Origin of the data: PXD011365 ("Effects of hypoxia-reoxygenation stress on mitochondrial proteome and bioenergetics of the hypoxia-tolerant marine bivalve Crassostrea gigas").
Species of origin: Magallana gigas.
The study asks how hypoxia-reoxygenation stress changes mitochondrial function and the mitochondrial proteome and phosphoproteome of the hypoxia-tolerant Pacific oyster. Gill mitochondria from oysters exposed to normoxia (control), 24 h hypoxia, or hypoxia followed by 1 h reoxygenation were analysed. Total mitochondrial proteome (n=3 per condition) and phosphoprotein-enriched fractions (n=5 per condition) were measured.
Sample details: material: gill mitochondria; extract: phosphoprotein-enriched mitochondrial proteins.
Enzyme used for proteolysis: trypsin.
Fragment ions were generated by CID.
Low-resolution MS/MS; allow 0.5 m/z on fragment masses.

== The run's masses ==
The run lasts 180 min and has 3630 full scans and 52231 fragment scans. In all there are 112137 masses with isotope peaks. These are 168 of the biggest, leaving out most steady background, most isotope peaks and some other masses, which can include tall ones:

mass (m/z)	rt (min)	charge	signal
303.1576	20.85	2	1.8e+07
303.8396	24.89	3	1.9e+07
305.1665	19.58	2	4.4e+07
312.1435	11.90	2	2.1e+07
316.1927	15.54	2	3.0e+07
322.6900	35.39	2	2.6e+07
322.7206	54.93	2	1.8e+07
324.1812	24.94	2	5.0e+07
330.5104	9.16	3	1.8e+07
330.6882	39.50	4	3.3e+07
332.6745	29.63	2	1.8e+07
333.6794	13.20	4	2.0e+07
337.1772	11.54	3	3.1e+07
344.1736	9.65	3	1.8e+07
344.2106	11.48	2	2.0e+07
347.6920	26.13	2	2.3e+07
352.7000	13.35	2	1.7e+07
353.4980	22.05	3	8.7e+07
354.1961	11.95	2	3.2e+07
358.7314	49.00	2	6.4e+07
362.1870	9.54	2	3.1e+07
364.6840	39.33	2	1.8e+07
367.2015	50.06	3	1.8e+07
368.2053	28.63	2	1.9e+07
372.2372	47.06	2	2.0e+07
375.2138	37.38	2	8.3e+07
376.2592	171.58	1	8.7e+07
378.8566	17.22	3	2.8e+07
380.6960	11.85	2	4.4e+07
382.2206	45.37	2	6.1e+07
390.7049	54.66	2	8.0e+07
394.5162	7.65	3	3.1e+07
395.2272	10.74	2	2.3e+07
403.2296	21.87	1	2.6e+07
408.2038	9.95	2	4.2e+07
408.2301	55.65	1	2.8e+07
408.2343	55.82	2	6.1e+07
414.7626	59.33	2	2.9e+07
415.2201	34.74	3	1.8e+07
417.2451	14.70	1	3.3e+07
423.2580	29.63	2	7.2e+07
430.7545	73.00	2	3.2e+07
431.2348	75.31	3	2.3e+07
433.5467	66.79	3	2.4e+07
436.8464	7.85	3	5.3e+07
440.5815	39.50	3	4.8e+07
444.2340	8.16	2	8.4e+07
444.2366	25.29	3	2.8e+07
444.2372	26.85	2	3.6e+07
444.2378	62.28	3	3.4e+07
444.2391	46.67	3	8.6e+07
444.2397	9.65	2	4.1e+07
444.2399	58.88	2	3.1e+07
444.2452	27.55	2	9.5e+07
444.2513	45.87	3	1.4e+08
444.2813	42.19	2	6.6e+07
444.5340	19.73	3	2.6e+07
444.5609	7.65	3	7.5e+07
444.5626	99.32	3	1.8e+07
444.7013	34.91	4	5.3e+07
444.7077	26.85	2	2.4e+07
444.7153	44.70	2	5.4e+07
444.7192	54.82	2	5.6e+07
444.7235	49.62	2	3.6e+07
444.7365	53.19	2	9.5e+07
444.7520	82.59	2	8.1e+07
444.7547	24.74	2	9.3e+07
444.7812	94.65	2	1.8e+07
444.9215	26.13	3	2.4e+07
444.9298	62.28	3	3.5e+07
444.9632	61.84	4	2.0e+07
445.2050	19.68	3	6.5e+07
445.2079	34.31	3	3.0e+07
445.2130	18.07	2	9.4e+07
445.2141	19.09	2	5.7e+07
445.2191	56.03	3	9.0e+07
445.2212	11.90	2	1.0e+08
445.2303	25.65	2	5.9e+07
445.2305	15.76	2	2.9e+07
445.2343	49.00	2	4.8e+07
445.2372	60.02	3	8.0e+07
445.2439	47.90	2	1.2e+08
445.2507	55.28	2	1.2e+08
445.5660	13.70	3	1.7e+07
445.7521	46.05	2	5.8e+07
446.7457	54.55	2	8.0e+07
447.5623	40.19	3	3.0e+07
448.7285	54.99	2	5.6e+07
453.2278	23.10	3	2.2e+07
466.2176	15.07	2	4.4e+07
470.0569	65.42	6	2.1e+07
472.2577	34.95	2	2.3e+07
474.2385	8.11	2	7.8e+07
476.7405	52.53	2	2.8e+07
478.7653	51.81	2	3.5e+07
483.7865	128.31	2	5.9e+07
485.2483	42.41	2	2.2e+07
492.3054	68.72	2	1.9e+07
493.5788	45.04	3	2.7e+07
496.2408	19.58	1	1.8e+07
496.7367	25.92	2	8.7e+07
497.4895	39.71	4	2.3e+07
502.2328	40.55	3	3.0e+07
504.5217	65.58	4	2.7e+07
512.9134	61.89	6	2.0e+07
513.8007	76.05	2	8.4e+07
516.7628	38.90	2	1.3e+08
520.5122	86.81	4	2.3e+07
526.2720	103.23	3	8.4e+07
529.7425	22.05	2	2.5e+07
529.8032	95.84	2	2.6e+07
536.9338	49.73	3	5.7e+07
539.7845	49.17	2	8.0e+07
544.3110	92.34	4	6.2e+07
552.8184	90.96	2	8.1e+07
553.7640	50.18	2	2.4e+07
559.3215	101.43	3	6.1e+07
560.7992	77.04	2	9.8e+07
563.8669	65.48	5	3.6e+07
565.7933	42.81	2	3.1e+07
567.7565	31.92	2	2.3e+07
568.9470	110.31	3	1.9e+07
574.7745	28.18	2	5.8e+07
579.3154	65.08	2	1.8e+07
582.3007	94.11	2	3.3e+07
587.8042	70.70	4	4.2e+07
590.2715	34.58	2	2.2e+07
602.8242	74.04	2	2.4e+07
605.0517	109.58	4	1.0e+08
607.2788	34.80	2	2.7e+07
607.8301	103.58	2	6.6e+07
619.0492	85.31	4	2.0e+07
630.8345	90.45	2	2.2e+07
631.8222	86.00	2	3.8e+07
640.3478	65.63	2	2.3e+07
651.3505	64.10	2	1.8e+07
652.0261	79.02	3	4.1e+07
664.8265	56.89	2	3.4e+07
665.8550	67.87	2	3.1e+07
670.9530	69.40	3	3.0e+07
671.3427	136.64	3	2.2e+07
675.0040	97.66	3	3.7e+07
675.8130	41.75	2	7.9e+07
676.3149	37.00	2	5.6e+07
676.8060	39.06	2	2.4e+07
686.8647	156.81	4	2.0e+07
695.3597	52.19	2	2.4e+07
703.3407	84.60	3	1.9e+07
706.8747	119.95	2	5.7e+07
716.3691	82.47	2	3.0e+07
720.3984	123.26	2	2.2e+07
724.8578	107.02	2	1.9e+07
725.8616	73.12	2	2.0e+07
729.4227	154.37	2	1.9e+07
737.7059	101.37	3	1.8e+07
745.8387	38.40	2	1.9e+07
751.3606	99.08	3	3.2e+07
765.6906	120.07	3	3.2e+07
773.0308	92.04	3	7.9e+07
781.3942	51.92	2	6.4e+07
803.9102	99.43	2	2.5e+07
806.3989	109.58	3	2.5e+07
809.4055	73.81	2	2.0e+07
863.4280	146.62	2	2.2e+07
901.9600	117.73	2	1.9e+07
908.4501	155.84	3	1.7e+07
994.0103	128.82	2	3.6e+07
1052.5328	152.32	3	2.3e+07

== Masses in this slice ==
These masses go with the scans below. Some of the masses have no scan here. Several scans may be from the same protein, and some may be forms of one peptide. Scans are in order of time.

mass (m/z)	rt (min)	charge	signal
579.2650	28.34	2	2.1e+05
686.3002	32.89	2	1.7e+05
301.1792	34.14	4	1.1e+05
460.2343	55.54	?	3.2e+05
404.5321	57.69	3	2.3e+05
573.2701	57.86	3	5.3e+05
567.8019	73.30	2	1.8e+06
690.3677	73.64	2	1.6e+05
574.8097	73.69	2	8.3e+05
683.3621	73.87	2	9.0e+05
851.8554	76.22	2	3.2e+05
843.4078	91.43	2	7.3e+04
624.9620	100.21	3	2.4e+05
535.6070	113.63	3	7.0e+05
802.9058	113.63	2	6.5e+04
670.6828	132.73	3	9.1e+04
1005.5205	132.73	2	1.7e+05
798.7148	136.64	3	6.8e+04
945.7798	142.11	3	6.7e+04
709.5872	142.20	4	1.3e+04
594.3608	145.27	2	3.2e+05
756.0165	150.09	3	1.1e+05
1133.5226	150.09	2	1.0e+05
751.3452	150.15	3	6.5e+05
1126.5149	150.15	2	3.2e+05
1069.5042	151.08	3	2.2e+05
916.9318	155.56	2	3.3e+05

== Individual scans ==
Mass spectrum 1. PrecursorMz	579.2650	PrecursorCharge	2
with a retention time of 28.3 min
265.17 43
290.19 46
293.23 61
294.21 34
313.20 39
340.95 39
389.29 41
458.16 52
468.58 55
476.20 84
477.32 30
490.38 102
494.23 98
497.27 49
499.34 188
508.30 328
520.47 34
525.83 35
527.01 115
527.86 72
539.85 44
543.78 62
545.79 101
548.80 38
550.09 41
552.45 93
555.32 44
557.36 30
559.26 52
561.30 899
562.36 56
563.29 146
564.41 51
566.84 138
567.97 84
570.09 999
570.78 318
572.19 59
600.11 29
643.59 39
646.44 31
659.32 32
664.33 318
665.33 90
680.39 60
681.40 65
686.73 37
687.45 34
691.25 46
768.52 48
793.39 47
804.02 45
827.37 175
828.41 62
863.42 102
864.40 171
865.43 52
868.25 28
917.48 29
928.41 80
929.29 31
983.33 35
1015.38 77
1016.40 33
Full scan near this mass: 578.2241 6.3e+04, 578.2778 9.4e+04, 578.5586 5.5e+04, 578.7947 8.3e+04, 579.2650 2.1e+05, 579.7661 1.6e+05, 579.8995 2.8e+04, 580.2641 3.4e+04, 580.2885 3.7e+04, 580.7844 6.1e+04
Likeliest peptide: AASTYTC[+71.0371]VDR, highly likely, 90%
Source protein: Short-chain collagen C4 (A0A8W8IGW0, Magallana gigas)
Labelled peaks: [(290.19, "y2"), (389.29, "y3"), (563.29, "y4"), (664.33, "y5"), (827.37, "y6"), (928.41, "y7"), (1015.38, "y8"), (508.30, "y8++"), (543.78, "y9++"), (494.23, "b5"), (983.33, "b9"), (499.34, "y8-H2O++"), (313.20, "b4-H2O"), (476.20, "b5-H2O"), (570.09, "parent-H2O++"), (477.32, "b5-H2O isotope"), (564.41, "y4 isotope"), (665.33, "y5 isotope"), (828.41, "y6 isotope"), (929.29, "y7 isotope"), (1016.40, "y8 isotope")]

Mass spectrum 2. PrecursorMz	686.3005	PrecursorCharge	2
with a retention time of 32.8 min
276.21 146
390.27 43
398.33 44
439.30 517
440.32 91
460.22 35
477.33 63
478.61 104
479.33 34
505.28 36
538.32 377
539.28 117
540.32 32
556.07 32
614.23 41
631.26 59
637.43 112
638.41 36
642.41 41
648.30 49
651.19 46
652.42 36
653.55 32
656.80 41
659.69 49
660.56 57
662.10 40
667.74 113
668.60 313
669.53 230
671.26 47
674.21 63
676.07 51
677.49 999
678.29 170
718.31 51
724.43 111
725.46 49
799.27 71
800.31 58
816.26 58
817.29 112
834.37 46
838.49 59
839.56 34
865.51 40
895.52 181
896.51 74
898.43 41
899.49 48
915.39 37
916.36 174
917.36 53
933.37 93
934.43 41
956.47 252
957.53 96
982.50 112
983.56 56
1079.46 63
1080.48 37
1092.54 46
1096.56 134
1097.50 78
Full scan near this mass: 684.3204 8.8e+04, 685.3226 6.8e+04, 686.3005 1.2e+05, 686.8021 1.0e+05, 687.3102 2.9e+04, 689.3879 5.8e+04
Likeliest peptide: C[+57.0215]DNSGNSVVYTR, almost certain, 99%
Source protein: Short-chain collagen C4 (A0A8W8IGW0, Magallana gigas)
Labelled peaks: [(276.21, "y2"), (439.30, "y3"), (538.32, "y4"), (637.43, "y5"), (724.43, "y6"), (838.49, "y7"), (895.52, "y8"), (982.50, "y9"), (1096.56, "y10"), (390.27, "b3"), (648.30, "b6"), (834.37, "b8"), (933.37, "b9"), (460.22, "b4-NH3"), (631.26, "b6-NH3"), (718.31, "b7-NH3"), (816.26, "b8-H2O"), (817.29, "b8-NH3"), (915.39, "b9-H2O"), (916.36, "b9-NH3"), (677.49, "parent-H2O++"), (440.32, "y3 isotope"), (539.28, "y4 isotope"), (638.41, "y5 isotope"), (725.46, "y6 isotope"), (839.56, "y7 isotope"), (896.51, "y8 isotope"), (917.36, "b9-NH3 isotope"), (934.43, "b9 isotope"), (983.56, "y9 isotope"), (1097.50, "y10 isotope")]

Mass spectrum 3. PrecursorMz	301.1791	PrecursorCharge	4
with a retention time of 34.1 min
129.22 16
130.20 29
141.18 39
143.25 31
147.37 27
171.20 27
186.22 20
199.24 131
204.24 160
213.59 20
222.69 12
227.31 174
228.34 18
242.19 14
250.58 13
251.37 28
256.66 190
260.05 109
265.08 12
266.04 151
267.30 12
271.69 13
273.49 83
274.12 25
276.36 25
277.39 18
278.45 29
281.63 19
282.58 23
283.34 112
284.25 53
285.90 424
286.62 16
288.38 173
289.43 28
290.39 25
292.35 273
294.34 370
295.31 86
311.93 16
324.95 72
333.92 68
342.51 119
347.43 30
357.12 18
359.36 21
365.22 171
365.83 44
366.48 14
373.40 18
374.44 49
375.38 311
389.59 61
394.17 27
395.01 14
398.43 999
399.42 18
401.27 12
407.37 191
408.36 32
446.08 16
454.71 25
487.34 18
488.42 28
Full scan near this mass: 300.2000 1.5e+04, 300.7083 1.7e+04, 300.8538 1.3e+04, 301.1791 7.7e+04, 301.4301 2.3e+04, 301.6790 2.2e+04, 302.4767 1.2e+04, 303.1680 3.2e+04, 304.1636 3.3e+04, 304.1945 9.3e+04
Likeliest peptide: unassigned

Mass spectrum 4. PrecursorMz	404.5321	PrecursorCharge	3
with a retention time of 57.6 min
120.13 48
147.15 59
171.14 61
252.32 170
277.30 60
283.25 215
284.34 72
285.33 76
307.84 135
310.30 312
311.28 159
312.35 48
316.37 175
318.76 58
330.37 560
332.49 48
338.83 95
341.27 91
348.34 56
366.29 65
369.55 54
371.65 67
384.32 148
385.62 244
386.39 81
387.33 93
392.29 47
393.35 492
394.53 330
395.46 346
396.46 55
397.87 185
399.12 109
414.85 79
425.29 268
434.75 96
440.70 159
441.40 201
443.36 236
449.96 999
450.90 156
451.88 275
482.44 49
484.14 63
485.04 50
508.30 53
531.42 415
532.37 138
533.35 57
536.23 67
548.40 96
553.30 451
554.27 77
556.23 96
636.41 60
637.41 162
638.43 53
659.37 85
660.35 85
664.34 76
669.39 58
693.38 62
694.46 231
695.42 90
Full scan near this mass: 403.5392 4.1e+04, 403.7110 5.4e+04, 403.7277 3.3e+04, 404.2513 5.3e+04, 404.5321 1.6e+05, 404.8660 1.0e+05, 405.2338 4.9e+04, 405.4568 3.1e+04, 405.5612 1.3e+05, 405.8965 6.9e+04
Likeliest peptide: FHVFQQDYK, almost certain, 99%
Source protein: Ubiquinone biosynthesis monooxygenase COQ6, mitochondrial (A0A8W8HUR3, Magallana gigas)
Labelled peaks: [(147.15, "y1"), (310.30, "y2"), (425.29, "y3"), (553.30, "y4"), (277.30, "y4++"), (341.27, "y5++"), (414.85, "y6++"), (285.33, "b2"), (384.32, "b3"), (531.42, "b4"), (659.37, "b5"), (330.37, "b5++"), (451.88, "b7++"), (664.34, "y5-NH3"), (366.29, "b3-H2O"), (532.37, "b4 isotope"), (554.27, "y4 isotope")]

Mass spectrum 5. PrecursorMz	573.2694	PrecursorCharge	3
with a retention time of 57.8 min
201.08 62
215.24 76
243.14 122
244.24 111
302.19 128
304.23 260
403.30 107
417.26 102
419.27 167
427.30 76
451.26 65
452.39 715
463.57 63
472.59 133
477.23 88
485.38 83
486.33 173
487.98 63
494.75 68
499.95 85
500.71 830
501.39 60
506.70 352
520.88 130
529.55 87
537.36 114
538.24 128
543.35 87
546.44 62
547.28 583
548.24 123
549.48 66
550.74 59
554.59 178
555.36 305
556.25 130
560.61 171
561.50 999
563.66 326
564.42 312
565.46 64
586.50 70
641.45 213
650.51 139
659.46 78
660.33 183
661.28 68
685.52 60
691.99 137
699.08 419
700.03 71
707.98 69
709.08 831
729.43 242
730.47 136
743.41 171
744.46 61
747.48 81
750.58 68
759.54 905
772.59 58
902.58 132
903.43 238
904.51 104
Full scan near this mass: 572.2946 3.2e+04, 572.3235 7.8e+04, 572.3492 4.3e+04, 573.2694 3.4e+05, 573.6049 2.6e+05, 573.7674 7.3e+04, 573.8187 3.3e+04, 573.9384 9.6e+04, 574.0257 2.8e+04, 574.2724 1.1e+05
Likeliest peptide: AETPWKEESIQDER, almost certain, 99%
Source protein: Small integral membrane protein 12 (A0A8W8I8H8, Magallana gigas)
Labelled peaks: [(304.23, "y2"), (419.27, "y3"), (547.28, "y4"), (660.33, "y5"), (747.48, "y6"), (709.08, "y11++"), (759.54, "y12++"), (506.70, "y12+++"), (201.08, "b2"), (302.19, "b3"), (486.33, "b8++"), (586.50, "b10++"), (650.51, "b11++"), (707.98, "b12++"), (772.59, "b13++"), (729.43, "y6-H2O"), (750.58, "y12-H2O++"), (477.23, "b8-H2O++"), (520.88, "b9-H2O++"), (641.45, "b11-H2O++"), (699.08, "b12-H2O++"), (548.24, "y4 isotope"), (661.28, "y5 isotope"), (730.47, "y6-H2O isotope")]

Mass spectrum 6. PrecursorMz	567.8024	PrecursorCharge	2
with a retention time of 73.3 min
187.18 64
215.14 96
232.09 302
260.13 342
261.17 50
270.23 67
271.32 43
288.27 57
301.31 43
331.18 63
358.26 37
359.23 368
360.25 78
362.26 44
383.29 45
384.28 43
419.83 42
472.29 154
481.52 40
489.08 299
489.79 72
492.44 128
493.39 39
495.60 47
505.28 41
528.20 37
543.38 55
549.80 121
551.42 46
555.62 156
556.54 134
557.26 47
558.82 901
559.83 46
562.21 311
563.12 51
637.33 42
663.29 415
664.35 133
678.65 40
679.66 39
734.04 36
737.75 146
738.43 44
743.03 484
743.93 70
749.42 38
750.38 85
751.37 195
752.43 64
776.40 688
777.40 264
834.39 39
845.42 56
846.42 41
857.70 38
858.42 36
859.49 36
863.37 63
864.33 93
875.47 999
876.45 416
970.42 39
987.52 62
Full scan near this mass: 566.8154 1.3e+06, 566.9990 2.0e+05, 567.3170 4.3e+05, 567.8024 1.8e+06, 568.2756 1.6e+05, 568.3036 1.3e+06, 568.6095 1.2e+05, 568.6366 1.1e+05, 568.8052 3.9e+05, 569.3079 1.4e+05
Likeliest peptide: C[+57.0215]VVLTGFGGPK, almost certain, 99%
Source protein: Synaptic vesicle membrane protein VAT-1-like protein (CGI_10017469, K1Q9Q6, Magallana gigas)
Labelled peaks: [(301.31, "y3"), (358.26, "y4"), (505.28, "y5"), (562.21, "y6"), (663.29, "y7"), (776.40, "y8"), (875.47, "y9"), (260.13, "b2"), (359.23, "b3"), (472.29, "b4"), (777.40, "b7"), (834.39, "b8"), (858.42, "y9-NH3"), (970.42, "b10-H2O"), (232.09, "a2"), (331.18, "a3"), (749.42, "a7"), (558.82, "parent-H2O++"), (360.25, "b3 isotope"), (563.12, "y6 isotope"), (664.35, "y7 isotope"), (876.45, "y9 isotope")]

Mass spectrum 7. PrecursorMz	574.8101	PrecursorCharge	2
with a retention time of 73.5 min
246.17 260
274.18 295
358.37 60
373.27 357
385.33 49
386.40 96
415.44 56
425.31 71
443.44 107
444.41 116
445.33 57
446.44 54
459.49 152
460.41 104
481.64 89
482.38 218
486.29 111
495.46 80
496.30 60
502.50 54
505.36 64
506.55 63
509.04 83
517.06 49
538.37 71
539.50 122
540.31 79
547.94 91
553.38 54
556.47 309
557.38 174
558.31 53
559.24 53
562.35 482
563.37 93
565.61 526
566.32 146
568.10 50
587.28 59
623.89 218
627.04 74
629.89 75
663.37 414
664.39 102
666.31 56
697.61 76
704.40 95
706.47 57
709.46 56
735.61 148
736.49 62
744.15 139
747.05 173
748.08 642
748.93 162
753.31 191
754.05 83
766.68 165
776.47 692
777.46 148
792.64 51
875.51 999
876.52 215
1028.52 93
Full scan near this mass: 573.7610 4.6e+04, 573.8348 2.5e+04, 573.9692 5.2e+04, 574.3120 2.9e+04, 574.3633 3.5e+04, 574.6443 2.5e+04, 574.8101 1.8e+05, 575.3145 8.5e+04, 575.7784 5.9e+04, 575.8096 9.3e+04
Relative to scan 6, this peptide measures about 14.02 Da heavier. Recurring here: that scan's y4, y5, y6, y7, y8 and y9. Moved by the same mass: that scan's b2 to 274.18, b3 to 373.27, b4 to 486.29.
Likeliest peptide: C[+71.0371]VVLTGFGGPK, more likely than not, 75%
Source protein: Synaptic vesicle membrane protein VAT-1-like protein (CGI_10017469, K1Q9Q6, Magallana gigas), if the peptide is right
Labelled peaks: [(358.37, "y4"), (505.36, "y5"), (562.35, "y6"), (663.37, "y7"), (776.47, "y8"), (875.51, "y9"), (274.18, "b2"), (373.27, "b3"), (486.29, "b4"), (587.28, "b5"), (246.17, "a2"), (565.61, "parent-H2O++"), (563.37, "y6 isotope"), (664.39, "y7 isotope"), (777.46, "y8 isotope"), (876.52, "y9 isotope")]

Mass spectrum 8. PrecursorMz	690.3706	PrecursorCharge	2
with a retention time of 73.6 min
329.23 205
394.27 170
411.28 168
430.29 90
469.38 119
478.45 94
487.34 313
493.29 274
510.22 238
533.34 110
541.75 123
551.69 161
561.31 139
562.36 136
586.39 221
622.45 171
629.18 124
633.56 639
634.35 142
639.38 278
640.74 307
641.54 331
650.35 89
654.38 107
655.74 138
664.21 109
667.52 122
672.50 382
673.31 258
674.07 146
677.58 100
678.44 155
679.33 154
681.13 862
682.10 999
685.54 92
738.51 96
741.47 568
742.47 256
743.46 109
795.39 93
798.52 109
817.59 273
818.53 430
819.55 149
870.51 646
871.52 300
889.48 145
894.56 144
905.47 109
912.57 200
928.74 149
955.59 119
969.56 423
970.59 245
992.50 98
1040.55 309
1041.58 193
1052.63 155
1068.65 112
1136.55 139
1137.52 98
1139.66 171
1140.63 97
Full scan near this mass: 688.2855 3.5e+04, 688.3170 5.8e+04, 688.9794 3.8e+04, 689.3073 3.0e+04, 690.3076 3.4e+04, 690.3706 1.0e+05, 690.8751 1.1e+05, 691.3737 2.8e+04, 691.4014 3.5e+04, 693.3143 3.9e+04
Likeliest peptide: NPGAAVEPLC[+71.0371]LPK, more likely than not, 70%
Source protein: Short-chain collagen C4 (A0A8W8IGW0, Magallana gigas), if the peptide is right
Labelled peaks: [(741.47, "y6"), (870.51, "y7"), (969.56, "y8"), (1040.55, "y9"), (633.56, "y12++"), (411.28, "b5"), (510.22, "b6"), (639.38, "b7"), (1136.55, "b11"), (394.27, "b5-NH3"), (493.29, "b6-NH3"), (681.13, "parent-H2O++"), (742.47, "y6 isotope"), (871.52, "y7 isotope"), (970.59, "y8 isotope"), (1041.58, "y9 isotope"), (1137.52, "b11 isotope")]

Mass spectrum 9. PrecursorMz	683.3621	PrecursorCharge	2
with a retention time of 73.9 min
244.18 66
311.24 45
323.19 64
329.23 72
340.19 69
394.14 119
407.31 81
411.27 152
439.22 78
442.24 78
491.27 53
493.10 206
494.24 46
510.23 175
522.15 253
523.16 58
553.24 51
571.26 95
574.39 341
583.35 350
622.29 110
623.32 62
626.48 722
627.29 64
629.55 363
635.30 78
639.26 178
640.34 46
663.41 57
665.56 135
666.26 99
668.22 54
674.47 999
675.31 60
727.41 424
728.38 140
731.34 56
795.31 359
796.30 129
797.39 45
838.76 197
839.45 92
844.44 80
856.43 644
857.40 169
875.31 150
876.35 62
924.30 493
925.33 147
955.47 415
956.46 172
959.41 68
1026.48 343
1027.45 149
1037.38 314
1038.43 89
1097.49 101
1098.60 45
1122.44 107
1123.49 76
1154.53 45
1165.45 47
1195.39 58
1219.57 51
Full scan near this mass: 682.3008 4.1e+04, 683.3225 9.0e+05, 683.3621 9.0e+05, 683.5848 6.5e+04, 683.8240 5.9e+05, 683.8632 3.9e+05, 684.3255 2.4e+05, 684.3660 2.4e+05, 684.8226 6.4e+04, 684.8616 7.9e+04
Likeliest peptide: NPGAAVEPLC[+57.0215]LPK, almost certain, 99%
Source protein: Short-chain collagen C4 (A0A8W8IGW0, Magallana gigas)
Labelled peaks: [(244.18, "y2"), (727.41, "y6"), (856.43, "y7"), (955.47, "y8"), (1026.48, "y9"), (1097.49, "y10"), (1154.53, "y11"), (626.48, "y12++"), (411.27, "b5"), (510.23, "b6"), (639.26, "b7"), (1122.44, "b11"), (1219.57, "b12"), (839.45, "y7-NH3"), (323.19, "b4-NH3"), (394.14, "b5-NH3"), (622.29, "b7-NH3"), (674.47, "parent-H2O++"), (640.34, "b7 isotope"), (728.38, "y6 isotope"), (857.40, "y7 isotope"), (956.46, "y8 isotope"), (1027.45, "y9 isotope"), (1098.60, "y10 isotope"), (1123.49, "b11 isotope")]

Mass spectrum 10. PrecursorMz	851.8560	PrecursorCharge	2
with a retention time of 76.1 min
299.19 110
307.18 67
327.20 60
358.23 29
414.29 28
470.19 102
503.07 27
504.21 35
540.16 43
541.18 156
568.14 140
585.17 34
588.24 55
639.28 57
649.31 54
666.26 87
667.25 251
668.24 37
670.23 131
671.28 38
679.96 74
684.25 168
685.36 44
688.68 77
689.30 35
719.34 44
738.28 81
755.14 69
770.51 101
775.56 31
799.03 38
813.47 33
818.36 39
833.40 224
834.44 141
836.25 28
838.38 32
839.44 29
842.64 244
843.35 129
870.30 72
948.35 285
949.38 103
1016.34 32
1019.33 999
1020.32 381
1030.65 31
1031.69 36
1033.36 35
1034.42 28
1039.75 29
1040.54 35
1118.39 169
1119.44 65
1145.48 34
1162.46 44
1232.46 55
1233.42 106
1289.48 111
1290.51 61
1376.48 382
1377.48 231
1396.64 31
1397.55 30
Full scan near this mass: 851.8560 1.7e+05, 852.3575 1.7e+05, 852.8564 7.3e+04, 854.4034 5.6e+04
Likeliest peptide: YYSGNVADYEAYC[+57.0215]K, almost certain, 99%
Source protein: Uncharacterized protein (A0A8W8NRR8, Magallana gigas)
Labelled peaks: [(307.18, "y2"), (470.19, "y3"), (541.18, "y4"), (670.23, "y5"), (833.40, "y6"), (948.35, "y7"), (1019.33, "y8"), (1118.39, "y9"), (1232.46, "y10"), (1289.48, "y11"), (1376.48, "y12"), (770.51, "y13++"), (327.20, "b2"), (585.17, "b5"), (684.25, "b6"), (755.14, "b7"), (870.30, "b8"), (1033.36, "b9"), (1162.46, "b10"), (1233.42, "b11"), (1396.64, "b12"), (568.14, "b5-NH3"), (666.26, "b6-H2O"), (667.25, "b6-NH3"), (738.28, "b7-NH3"), (1016.34, "b9-NH3"), (1145.48, "b10-NH3"), (299.19, "a2"), (842.64, "parent-H2O++"), (668.24, "b6-NH3 isotope"), (671.28, "y5 isotope"), (685.36, "b6 isotope"), (834.44, "y6 isotope"), (949.38, "y7 isotope"), (1020.32, "y8 isotope"), (1034.42, "b9 isotope"), (1119.44, "y9 isotope"), (1290.51, "y11 isotope"), (1377.48, "y12 isotope"), (1397.55, "b12 isotope")]

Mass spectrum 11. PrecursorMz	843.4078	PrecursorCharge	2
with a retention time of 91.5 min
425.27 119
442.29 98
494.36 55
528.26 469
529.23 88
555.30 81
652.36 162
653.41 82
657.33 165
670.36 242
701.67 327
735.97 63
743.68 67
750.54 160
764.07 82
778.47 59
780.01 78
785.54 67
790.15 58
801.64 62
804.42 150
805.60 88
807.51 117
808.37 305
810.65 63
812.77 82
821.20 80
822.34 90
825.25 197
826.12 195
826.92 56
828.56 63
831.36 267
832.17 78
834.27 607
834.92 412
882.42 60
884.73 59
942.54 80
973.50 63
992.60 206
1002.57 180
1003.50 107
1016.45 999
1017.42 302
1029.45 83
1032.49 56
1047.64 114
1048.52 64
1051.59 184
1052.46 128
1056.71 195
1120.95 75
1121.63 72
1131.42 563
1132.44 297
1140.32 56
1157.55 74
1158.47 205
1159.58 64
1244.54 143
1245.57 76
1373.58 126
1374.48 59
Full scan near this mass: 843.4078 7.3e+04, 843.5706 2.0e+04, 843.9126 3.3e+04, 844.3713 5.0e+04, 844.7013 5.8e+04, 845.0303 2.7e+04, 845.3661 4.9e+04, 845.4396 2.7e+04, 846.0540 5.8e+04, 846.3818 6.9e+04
Likeliest peptide: QAIEIDPDFEPQQR, almost certain, 99%
Source protein: Forkhead box protein O (CGI_10007980, K1QQA0, Magallana gigas)
Labelled peaks: [(528.26, "y4"), (657.33, "y5"), (804.42, "y6"), (1016.45, "y8"), (1131.42, "y9"), (1244.54, "y10"), (1373.58, "y11"), (442.29, "b4"), (555.30, "b5"), (670.36, "b6"), (882.42, "b8"), (1029.45, "b9"), (1158.47, "b10"), (425.27, "b4-NH3"), (652.36, "b6-H2O"), (834.27, "parent-H2O++"), (529.23, "y4 isotope"), (653.41, "b6-H2O isotope"), (805.60, "y6 isotope"), (1017.42, "y8 isotope"), (1132.44, "y9 isotope"), (1159.58, "b10 isotope"), (1245.57, "y10 isotope"), (1374.48, "y11 isotope")]

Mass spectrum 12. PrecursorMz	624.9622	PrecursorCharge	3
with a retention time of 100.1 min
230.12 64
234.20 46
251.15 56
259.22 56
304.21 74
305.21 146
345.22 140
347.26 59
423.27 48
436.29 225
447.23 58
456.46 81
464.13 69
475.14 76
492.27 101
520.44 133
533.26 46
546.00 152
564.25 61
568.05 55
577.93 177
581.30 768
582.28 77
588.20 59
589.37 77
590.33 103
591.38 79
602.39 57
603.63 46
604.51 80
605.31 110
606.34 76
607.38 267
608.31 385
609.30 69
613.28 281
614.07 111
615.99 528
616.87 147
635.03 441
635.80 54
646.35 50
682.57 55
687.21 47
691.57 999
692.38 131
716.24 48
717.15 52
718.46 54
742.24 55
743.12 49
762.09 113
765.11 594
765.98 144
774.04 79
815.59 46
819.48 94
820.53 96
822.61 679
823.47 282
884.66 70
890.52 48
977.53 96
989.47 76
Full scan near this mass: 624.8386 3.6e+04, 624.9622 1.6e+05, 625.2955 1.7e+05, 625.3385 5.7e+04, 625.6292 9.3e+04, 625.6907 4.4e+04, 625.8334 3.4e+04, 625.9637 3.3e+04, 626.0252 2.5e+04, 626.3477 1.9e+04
Likeliest peptide: unknown

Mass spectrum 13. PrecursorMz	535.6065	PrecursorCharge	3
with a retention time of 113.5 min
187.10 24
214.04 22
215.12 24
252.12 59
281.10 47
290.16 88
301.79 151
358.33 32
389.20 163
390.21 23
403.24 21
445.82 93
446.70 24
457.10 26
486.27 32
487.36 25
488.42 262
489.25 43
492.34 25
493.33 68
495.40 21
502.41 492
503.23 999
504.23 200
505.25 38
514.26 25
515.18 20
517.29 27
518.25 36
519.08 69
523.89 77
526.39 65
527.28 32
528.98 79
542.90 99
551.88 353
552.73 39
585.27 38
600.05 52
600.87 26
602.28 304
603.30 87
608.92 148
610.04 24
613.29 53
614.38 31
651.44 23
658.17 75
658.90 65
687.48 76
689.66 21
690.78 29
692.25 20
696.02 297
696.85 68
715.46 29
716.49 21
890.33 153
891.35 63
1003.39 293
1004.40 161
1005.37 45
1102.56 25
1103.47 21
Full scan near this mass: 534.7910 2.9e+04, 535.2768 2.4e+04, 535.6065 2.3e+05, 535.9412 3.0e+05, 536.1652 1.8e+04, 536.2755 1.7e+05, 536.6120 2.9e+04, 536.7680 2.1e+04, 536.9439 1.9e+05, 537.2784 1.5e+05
Likeliest peptide: TLFHEFDIVNVDR, almost certain, 99%
Source protein: Uncharacterized protein (A0A8W8NRR8, Magallana gigas)
Labelled peaks: [(290.16, "y2"), (389.20, "y3"), (503.23, "y4"), (252.12, "y4++"), (602.28, "y5"), (301.79, "y5++"), (715.46, "y6"), (358.33, "y6++"), (696.02, "y11++"), (215.12, "b2"), (890.33, "b7"), (445.82, "b7++"), (1003.39, "b8"), (502.41, "b8++"), (1102.56, "b9"), (551.88, "b9++"), (608.92, "b10++"), (585.27, "y5-NH3"), (542.90, "b9-H2O++"), (187.10, "a2"), (390.21, "y3 isotope"), (504.23, "y4 isotope"), (603.30, "y5 isotope"), (891.35, "b7 isotope"), (1004.40, "b8 isotope"), (1103.47, "b9 isotope")]

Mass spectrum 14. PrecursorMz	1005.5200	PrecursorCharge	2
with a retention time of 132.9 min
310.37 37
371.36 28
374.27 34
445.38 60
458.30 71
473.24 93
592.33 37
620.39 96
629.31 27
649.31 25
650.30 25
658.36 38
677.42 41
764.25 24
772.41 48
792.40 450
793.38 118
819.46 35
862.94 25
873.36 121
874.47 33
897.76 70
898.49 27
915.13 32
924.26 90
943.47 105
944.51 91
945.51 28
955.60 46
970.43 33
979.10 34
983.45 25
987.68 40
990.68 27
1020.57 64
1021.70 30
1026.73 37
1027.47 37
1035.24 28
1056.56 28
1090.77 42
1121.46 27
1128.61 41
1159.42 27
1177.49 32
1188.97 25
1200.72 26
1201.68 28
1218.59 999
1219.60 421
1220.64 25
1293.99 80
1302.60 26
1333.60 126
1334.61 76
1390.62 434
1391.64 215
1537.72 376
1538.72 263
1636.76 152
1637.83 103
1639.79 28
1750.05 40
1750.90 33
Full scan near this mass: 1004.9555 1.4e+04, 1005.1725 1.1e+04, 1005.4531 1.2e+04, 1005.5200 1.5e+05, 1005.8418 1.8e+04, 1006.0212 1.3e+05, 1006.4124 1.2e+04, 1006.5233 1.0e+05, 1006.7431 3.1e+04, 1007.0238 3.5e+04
Likeliest peptide: YPIVFGDPTFTNSLSPVR, almost certain, 99%
Source protein: Uncharacterized protein (A0A8W8NRR8, Magallana gigas)
Labelled peaks: [(458.30, "y4"), (658.36, "y6"), (772.41, "y7"), (873.36, "y8"), (1020.57, "y9"), (1121.46, "y10"), (1218.59, "y11"), (1333.60, "y12"), (1390.62, "y13"), (1537.72, "y14"), (1636.76, "y15"), (924.26, "y17++"), (374.27, "b3"), (473.24, "b4"), (620.39, "b5"), (677.42, "b6"), (792.40, "b7"), (1639.79, "b15"), (1200.72, "y11-H2O"), (445.38, "a4"), (592.33, "a5"), (649.31, "a6"), (793.38, "b7 isotope"), (874.47, "y8 isotope"), (1021.70, "y9 isotope"), (1219.60, "y11 isotope"), (1391.64, "y13 isotope"), (1538.72, "y14 isotope"), (1637.83, "y15 isotope")]

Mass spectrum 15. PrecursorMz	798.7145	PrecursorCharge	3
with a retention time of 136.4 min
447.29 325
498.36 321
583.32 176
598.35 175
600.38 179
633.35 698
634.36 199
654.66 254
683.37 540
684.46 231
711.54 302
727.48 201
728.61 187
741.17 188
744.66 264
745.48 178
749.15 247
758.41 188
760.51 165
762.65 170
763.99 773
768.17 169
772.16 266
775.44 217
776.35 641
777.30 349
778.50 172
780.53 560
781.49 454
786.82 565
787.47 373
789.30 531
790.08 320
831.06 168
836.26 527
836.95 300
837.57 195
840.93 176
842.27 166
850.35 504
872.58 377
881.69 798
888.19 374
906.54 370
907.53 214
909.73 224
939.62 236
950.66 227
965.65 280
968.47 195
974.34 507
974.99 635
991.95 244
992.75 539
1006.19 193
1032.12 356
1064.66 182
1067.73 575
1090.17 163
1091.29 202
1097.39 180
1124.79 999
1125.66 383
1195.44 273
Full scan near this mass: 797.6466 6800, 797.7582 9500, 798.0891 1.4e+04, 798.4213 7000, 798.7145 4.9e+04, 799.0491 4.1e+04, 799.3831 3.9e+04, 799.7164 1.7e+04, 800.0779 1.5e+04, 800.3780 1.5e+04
Likeliest peptide: KLSPEGVDIFLDC[+71.0371]LC[+57.0215]GEDANK, more likely than not, 75%
Source protein: Synaptic vesicle membrane protein VAT-1-like protein (CGI_10017469, K1Q9Q6, Magallana gigas), if the peptide is right
Labelled peaks: [(447.29, "y4"), (633.35, "y6"), (906.54, "y8"), (1195.44, "y10"), (598.35, "y10++"), (711.54, "b7"), (939.62, "b9"), (600.38, "b11++"), (881.69, "b15++"), (974.34, "b17++"), (1032.12, "b18++"), (1067.73, "b19++"), (1124.79, "b20++"), (775.44, "y7-H2O"), (965.65, "b17-H2O++"), (634.36, "y6 isotope"), (907.53, "y8 isotope")]

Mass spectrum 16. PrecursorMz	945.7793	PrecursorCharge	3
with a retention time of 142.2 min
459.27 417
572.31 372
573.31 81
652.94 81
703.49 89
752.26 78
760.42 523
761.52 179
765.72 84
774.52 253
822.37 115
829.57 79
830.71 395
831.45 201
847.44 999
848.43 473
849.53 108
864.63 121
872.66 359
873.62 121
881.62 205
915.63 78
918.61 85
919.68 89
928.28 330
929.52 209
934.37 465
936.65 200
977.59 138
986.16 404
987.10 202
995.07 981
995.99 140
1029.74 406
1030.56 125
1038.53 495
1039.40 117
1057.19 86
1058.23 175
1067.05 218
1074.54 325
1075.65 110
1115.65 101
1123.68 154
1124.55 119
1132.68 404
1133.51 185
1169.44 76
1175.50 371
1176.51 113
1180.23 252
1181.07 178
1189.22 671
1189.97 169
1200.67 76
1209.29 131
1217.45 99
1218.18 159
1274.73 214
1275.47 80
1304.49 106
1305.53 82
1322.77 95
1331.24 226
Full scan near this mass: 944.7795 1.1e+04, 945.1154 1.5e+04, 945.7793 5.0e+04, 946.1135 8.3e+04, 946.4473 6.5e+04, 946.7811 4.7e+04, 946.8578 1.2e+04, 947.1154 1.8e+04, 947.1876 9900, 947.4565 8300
Likeliest peptide: ITNDAREDEMEENLTQVSGMLGNLR, almost certain, 99%
Source protein: Synaptosomal-associated protein (A0A8W8HQ77, Magallana gigas)
Labelled peaks: [(459.27, "y4"), (572.31, "y5"), (703.49, "y6"), (760.42, "y7"), (847.44, "y8"), (1074.54, "y10"), (1175.50, "b10"), (1304.49, "b11"), (652.94, "b11++"), (881.62, "b15++"), (995.07, "b17++"), (1038.53, "b18++"), (1067.05, "b19++"), (1132.68, "b20++"), (1189.22, "b21++"), (1217.45, "b22++"), (1274.73, "b23++"), (1331.24, "b24++"), (829.57, "y8-H2O"), (936.65, "b16-H2O++"), (986.16, "b17-H2O++"), (1123.68, "b20-H2O++"), (1180.23, "b21-H2O++"), (774.52, "b13++ or y20+++"), (830.71, "b14++ or y15++"), (573.31, "y5 isotope"), (761.52, "y7 isotope"), (848.43, "y8 isotope"), (1075.65, "y10 isotope"), (1176.51, "b10 isotope"), (1305.53, "b11 isotope")]

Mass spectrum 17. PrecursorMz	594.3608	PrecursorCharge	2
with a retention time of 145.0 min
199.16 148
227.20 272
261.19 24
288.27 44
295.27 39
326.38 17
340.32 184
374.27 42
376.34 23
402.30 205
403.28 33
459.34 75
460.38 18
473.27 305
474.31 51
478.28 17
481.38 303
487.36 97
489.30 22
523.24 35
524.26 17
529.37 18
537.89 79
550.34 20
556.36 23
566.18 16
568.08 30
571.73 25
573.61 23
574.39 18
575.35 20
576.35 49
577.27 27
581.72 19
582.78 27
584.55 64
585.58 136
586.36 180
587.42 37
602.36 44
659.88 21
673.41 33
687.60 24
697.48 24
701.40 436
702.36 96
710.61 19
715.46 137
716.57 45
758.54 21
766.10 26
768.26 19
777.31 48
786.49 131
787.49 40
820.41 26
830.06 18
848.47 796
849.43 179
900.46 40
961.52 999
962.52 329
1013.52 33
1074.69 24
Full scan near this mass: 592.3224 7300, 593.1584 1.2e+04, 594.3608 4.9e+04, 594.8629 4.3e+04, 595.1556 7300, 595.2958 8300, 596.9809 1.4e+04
Likeliest peptide: ILLFDIANLR, almost certain, 99%
Source protein: Synaptic vesicle membrane protein VAT-1-like protein (CGI_10017469, K1Q9Q6, Magallana gigas)
Labelled peaks: [(288.27, "y2"), (402.30, "y3"), (473.27, "y4"), (586.36, "y5"), (701.40, "y6"), (848.47, "y7"), (961.52, "y8"), (481.38, "y8++"), (1074.69, "y9"), (537.89, "y9++"), (227.20, "b2"), (340.32, "b3"), (487.36, "b4"), (602.36, "b5"), (715.46, "b6"), (786.49, "b7"), (900.46, "b8"), (1013.52, "b9"), (697.48, "b6-H2O"), (199.16, "a2"), (459.34, "a4"), (758.54, "a7"), (585.58, "parent-H2O++"), (403.28, "y3 isotope"), (474.31, "y4 isotope"), (587.42, "y5 isotope"), (702.36, "y6 isotope"), (716.57, "b6 isotope"), (787.49, "b7 isotope"), (849.43, "y7 isotope"), (962.52, "y8 isotope")]

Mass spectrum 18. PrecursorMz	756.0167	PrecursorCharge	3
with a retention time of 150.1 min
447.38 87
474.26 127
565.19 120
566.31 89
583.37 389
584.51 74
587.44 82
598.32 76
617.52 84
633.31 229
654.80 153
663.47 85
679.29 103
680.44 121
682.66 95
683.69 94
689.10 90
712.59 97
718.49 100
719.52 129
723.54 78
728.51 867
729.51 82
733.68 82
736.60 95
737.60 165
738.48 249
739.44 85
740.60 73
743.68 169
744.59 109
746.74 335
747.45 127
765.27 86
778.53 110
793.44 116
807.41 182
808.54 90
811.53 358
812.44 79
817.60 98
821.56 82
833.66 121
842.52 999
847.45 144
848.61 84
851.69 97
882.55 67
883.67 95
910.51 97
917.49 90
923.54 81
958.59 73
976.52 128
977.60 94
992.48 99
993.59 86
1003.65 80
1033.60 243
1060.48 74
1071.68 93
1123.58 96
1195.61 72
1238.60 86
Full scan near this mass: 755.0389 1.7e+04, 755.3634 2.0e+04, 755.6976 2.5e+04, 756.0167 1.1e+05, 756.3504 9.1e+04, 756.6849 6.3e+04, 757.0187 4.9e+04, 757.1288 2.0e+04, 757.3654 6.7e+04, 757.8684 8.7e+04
Likeliest peptide: LSPEGVDIFLDC[+57.0215]LC[+71.0371]GEDANK, about even, 40%
Source protein: Synaptic vesicle membrane protein VAT-1-like protein (CGI_10017469, K1Q9Q6, Magallana gigas), if the peptide is right
Labelled peaks: [(447.38, "y4"), (633.31, "y6"), (807.41, "y7"), (1195.61, "y10"), (598.32, "y10++"), (654.80, "y11++"), (728.51, "y12++"), (842.52, "y14++"), (1033.60, "y18++"), (583.37, "b6"), (811.53, "b8"), (958.59, "b9"), (1071.68, "b10"), (817.60, "b14++"), (910.51, "b16++"), (1003.65, "b18++"), (1060.48, "b19++"), (680.44, "b7-H2O"), (793.44, "b8-H2O"), (584.51, "b6 isotope"), (808.54, "y7 isotope"), (812.44, "b8 isotope")]

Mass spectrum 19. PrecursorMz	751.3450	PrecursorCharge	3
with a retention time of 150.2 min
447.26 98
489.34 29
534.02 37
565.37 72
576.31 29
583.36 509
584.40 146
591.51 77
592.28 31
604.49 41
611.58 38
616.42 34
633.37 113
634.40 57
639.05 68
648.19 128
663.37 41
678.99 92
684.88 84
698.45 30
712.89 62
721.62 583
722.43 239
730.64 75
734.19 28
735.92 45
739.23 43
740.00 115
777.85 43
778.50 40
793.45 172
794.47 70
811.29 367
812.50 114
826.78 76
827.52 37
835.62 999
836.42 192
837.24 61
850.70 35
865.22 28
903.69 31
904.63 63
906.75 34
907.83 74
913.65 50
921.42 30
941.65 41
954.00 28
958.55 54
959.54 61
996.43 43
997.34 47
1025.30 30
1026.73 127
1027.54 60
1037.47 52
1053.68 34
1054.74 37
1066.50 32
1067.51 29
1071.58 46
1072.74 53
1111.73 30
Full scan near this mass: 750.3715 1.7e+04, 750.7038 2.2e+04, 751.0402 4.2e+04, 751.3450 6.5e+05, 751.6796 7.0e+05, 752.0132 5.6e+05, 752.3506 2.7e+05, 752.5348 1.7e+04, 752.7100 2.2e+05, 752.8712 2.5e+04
Likeliest peptide: LSPEGVDIFLDC[+57.0215]LC[+57.0215]GEDANK, almost certain, 99%
Source protein: Synaptic vesicle membrane protein VAT-1-like protein (CGI_10017469, K1Q9Q6, Magallana gigas)
Labelled peaks: [(447.26, "y4"), (576.31, "y5"), (633.37, "y6"), (1066.50, "y9"), (648.19, "y11++"), (777.85, "y13++"), (835.62, "y14++"), (1026.73, "y18++"), (583.36, "b6"), (698.45, "b7"), (811.29, "b8"), (958.55, "b9"), (1071.58, "b10"), (565.37, "b6-H2O"), (721.62, "y12++ or b13-H2O++"), (793.45, "y7 or b8-H2O"), (584.40, "b6 isotope"), (634.40, "y6 isotope")]

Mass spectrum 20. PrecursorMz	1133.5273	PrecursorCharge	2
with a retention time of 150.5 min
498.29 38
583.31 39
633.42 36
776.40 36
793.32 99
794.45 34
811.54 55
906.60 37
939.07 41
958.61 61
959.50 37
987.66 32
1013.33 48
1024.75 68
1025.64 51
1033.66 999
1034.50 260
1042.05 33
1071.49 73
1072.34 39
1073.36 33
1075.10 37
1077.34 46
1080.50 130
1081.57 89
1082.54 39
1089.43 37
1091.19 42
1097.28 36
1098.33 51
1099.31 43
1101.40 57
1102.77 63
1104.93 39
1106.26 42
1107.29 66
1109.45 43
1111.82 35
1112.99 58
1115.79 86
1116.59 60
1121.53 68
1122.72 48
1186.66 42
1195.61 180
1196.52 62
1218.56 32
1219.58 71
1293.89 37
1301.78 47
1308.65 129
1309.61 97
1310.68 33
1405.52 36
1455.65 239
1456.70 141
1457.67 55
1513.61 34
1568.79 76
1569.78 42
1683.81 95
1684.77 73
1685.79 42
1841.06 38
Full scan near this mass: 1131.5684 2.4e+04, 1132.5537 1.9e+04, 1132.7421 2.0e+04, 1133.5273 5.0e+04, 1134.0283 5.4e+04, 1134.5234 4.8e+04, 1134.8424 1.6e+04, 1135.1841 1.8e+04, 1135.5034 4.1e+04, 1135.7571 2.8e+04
Compared with scan 19, the neutral mass is about 14.03 Da heavier. The peaks in common include that scan's b6, b8, b9 and y6. Moved by the same mass, divided by the ion's charge: scan 19's y9 to 1080.50, y18++ to 1033.66.
Likeliest peptide: LSPEGVDIFLDC[+71.0371]LC[+57.0215]GEDANK, highly likely, 90%
Source protein: Synaptic vesicle membrane protein VAT-1-like protein (CGI_10017469, K1Q9Q6, Magallana gigas)
Labelled peaks: [(633.42, "y6"), (793.32, "y7"), (906.60, "y8"), (1080.50, "y9"), (1195.61, "y10"), (1308.65, "y11"), (1455.65, "y12"), (1568.79, "y13"), (1683.81, "y14"), (1033.66, "y18++"), (583.31, "b6"), (811.54, "b8"), (958.61, "b9"), (1186.66, "b11"), (776.40, "y7-NH3"), (959.50, "b9 isotope"), (1081.57, "y9 isotope"), (1196.52, "y10 isotope"), (1309.61, "y11 isotope"), (1456.70, "y12 isotope"), (1569.78, "y13 isotope"), (1684.77, "y14 isotope")]

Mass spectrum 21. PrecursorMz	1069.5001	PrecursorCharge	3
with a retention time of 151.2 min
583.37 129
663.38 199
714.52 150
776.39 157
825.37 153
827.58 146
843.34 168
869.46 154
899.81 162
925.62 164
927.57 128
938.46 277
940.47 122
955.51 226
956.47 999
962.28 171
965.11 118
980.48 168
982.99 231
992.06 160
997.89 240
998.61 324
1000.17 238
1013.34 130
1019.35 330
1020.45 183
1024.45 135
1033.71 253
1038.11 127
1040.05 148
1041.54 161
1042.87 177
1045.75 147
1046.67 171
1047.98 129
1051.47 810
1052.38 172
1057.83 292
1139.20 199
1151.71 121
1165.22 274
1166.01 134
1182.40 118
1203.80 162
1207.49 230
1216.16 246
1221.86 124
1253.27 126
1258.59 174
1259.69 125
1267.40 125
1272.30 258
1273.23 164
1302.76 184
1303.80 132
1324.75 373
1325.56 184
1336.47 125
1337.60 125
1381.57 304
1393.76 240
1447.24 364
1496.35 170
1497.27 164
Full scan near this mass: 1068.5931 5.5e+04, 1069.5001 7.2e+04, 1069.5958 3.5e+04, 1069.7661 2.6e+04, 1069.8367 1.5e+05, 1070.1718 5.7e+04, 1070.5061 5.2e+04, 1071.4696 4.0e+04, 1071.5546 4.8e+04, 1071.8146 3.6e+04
Likeliest peptide: TLVMLDEQGEQLDRIEEGMDQINQDMR, about even, 50%; or TLVMIDEQGEQLDRIEEGMDQINQDMR, about even, 50%
Source protein: Synaptosomal-associated protein (A0A8W8HQ77, Magallana gigas) (or a close relative)
Labelled peaks (first sequence): [(663.38, "y5"), (776.39, "y6"), (1019.35, "y8"), (1207.49, "y10"), (1336.47, "y11"), (925.62, "y15++"), (1139.20, "y19++"), (1267.40, "y21++"), (1324.75, "y22++"), (1381.57, "y23++"), (1447.24, "y24++"), (998.61, "y25+++"), (1216.16, "b21++"), (1393.76, "b24++"), (1020.45, "y8 isotope"), (1337.60, "y11 isotope")]

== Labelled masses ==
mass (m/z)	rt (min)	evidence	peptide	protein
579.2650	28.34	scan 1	AASTYTC[+71.0371]VDR	Short-chain collagen C4 (A0A8W8IGW0)
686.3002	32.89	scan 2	C[+57.0215]DNSGNSVVYTR	Short-chain collagen C4 (A0A8W8IGW0)
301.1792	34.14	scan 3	unknown	-
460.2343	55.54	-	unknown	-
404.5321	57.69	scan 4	FHVFQQDYK	Ubiquinone biosynthesis monooxygenase COQ6, mitochondrial (A0A8W8HUR3)
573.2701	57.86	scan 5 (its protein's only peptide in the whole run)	AETPWKEESIQDER	Small integral membrane protein 12 (A0A8W8I8H8) (rests on one peptide)
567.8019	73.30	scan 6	C[+57.0215]VVLTGFGGPK	Synaptic vesicle membrane protein VAT-1-like protein (K1Q9Q6)
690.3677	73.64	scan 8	NPGAAVEPLC[+71.0371]LPK (uncertain)	Short-chain collagen C4 (A0A8W8IGW0), if the peptide is right
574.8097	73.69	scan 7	C[+71.0371]VVLTGFGGPK (uncertain)	Synaptic vesicle membrane protein VAT-1-like protein (K1Q9Q6), if the peptide is right
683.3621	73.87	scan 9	NPGAAVEPLC[+57.0215]LPK	Short-chain collagen C4 (A0A8W8IGW0)
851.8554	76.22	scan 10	YYSGNVADYEAYC[+57.0215]K	Uncharacterized protein (A0A8W8NRR8)
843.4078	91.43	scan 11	QAIEIDPDFEPQQR	Forkhead box protein O (K1QQA0)
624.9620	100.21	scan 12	unknown	-
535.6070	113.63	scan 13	TLFHEFDIVNVDR	Uncharacterized protein (A0A8W8NRR8)
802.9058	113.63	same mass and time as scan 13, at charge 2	TLFHEFDIVNVDR	Uncharacterized protein (A0A8W8NRR8)
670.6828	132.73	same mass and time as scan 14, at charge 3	YPIVFGDPTFTNSLSPVR	Uncharacterized protein (A0A8W8NRR8)
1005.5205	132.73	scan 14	YPIVFGDPTFTNSLSPVR	Uncharacterized protein (A0A8W8NRR8)
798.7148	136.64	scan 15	KLSPEGVDIFLDC[+71.0371]LC[+57.0215]GEDANK (uncertain)	Synaptic vesicle membrane protein VAT-1-like protein (K1Q9Q6), if the peptide is right
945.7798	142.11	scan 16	ITNDAREDEMEENLTQVSGMLGNLR	Synaptosomal-associated protein (A0A8W8HQ77)
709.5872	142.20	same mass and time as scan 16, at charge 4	ITNDAREDEMEENLTQVSGMLGNLR	Synaptosomal-associated protein (A0A8W8HQ77)
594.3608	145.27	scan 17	ILLFDIANLR	Synaptic vesicle membrane protein VAT-1-like protein (K1Q9Q6)
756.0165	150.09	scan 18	LSPEGVDIFLDC[+57.0215]LC[+71.0371]GEDANK (only a guess)	Synaptic vesicle membrane protein VAT-1-like protein (K1Q9Q6), if the peptide is right
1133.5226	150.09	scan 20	LSPEGVDIFLDC[+71.0371]LC[+57.0215]GEDANK	Synaptic vesicle membrane protein VAT-1-like protein (K1Q9Q6)
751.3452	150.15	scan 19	LSPEGVDIFLDC[+57.0215]LC[+57.0215]GEDANK	Synaptic vesicle membrane protein VAT-1-like protein (K1Q9Q6)
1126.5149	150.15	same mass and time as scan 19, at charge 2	LSPEGVDIFLDC[+57.0215]LC[+57.0215]GEDANK	Synaptic vesicle membrane protein VAT-1-like protein (K1Q9Q6)
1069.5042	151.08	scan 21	TLVMLDEQGEQLDRIEEGMDQINQDMR (I or L uncertain)	Synaptosomal-associated protein (A0A8W8HQ77) (or a close relative)
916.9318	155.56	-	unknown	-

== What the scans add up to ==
- Scans 1, 2 and 9: 3 peptides of Short-chain collagen C4 (A0A8W8IGW0, Magallana gigas). These scans cover residues 26-37, 62-74 and 157-166 of its 211 residues. Scan 8 may belong here too.
- Scans 6, 17, 19 and 20: 3 peptides of Synaptic vesicle membrane protein VAT-1-like protein (CGI_10017469, K1Q9Q6, Magallana gigas). These scans cover residues 22-32, 97-106 and 231-250 of its 400 residues. Scans 7, 15 and 18 may belong here too.
- Scans 10, 13 and 14: 3 peptides of Uncharacterized protein (A0A8W8NRR8, Magallana gigas). These scans cover residues 76-93, 277-289 and 342-355 of its 357 residues.
- Scans 16 and 21: 2 peptides of Synaptosomal-associated protein (A0A8W8HQ77, Magallana gigas). These scans cover residues 56-82 and 149-173 of its 218 residues. 1 of the peptides could also come from a close relative.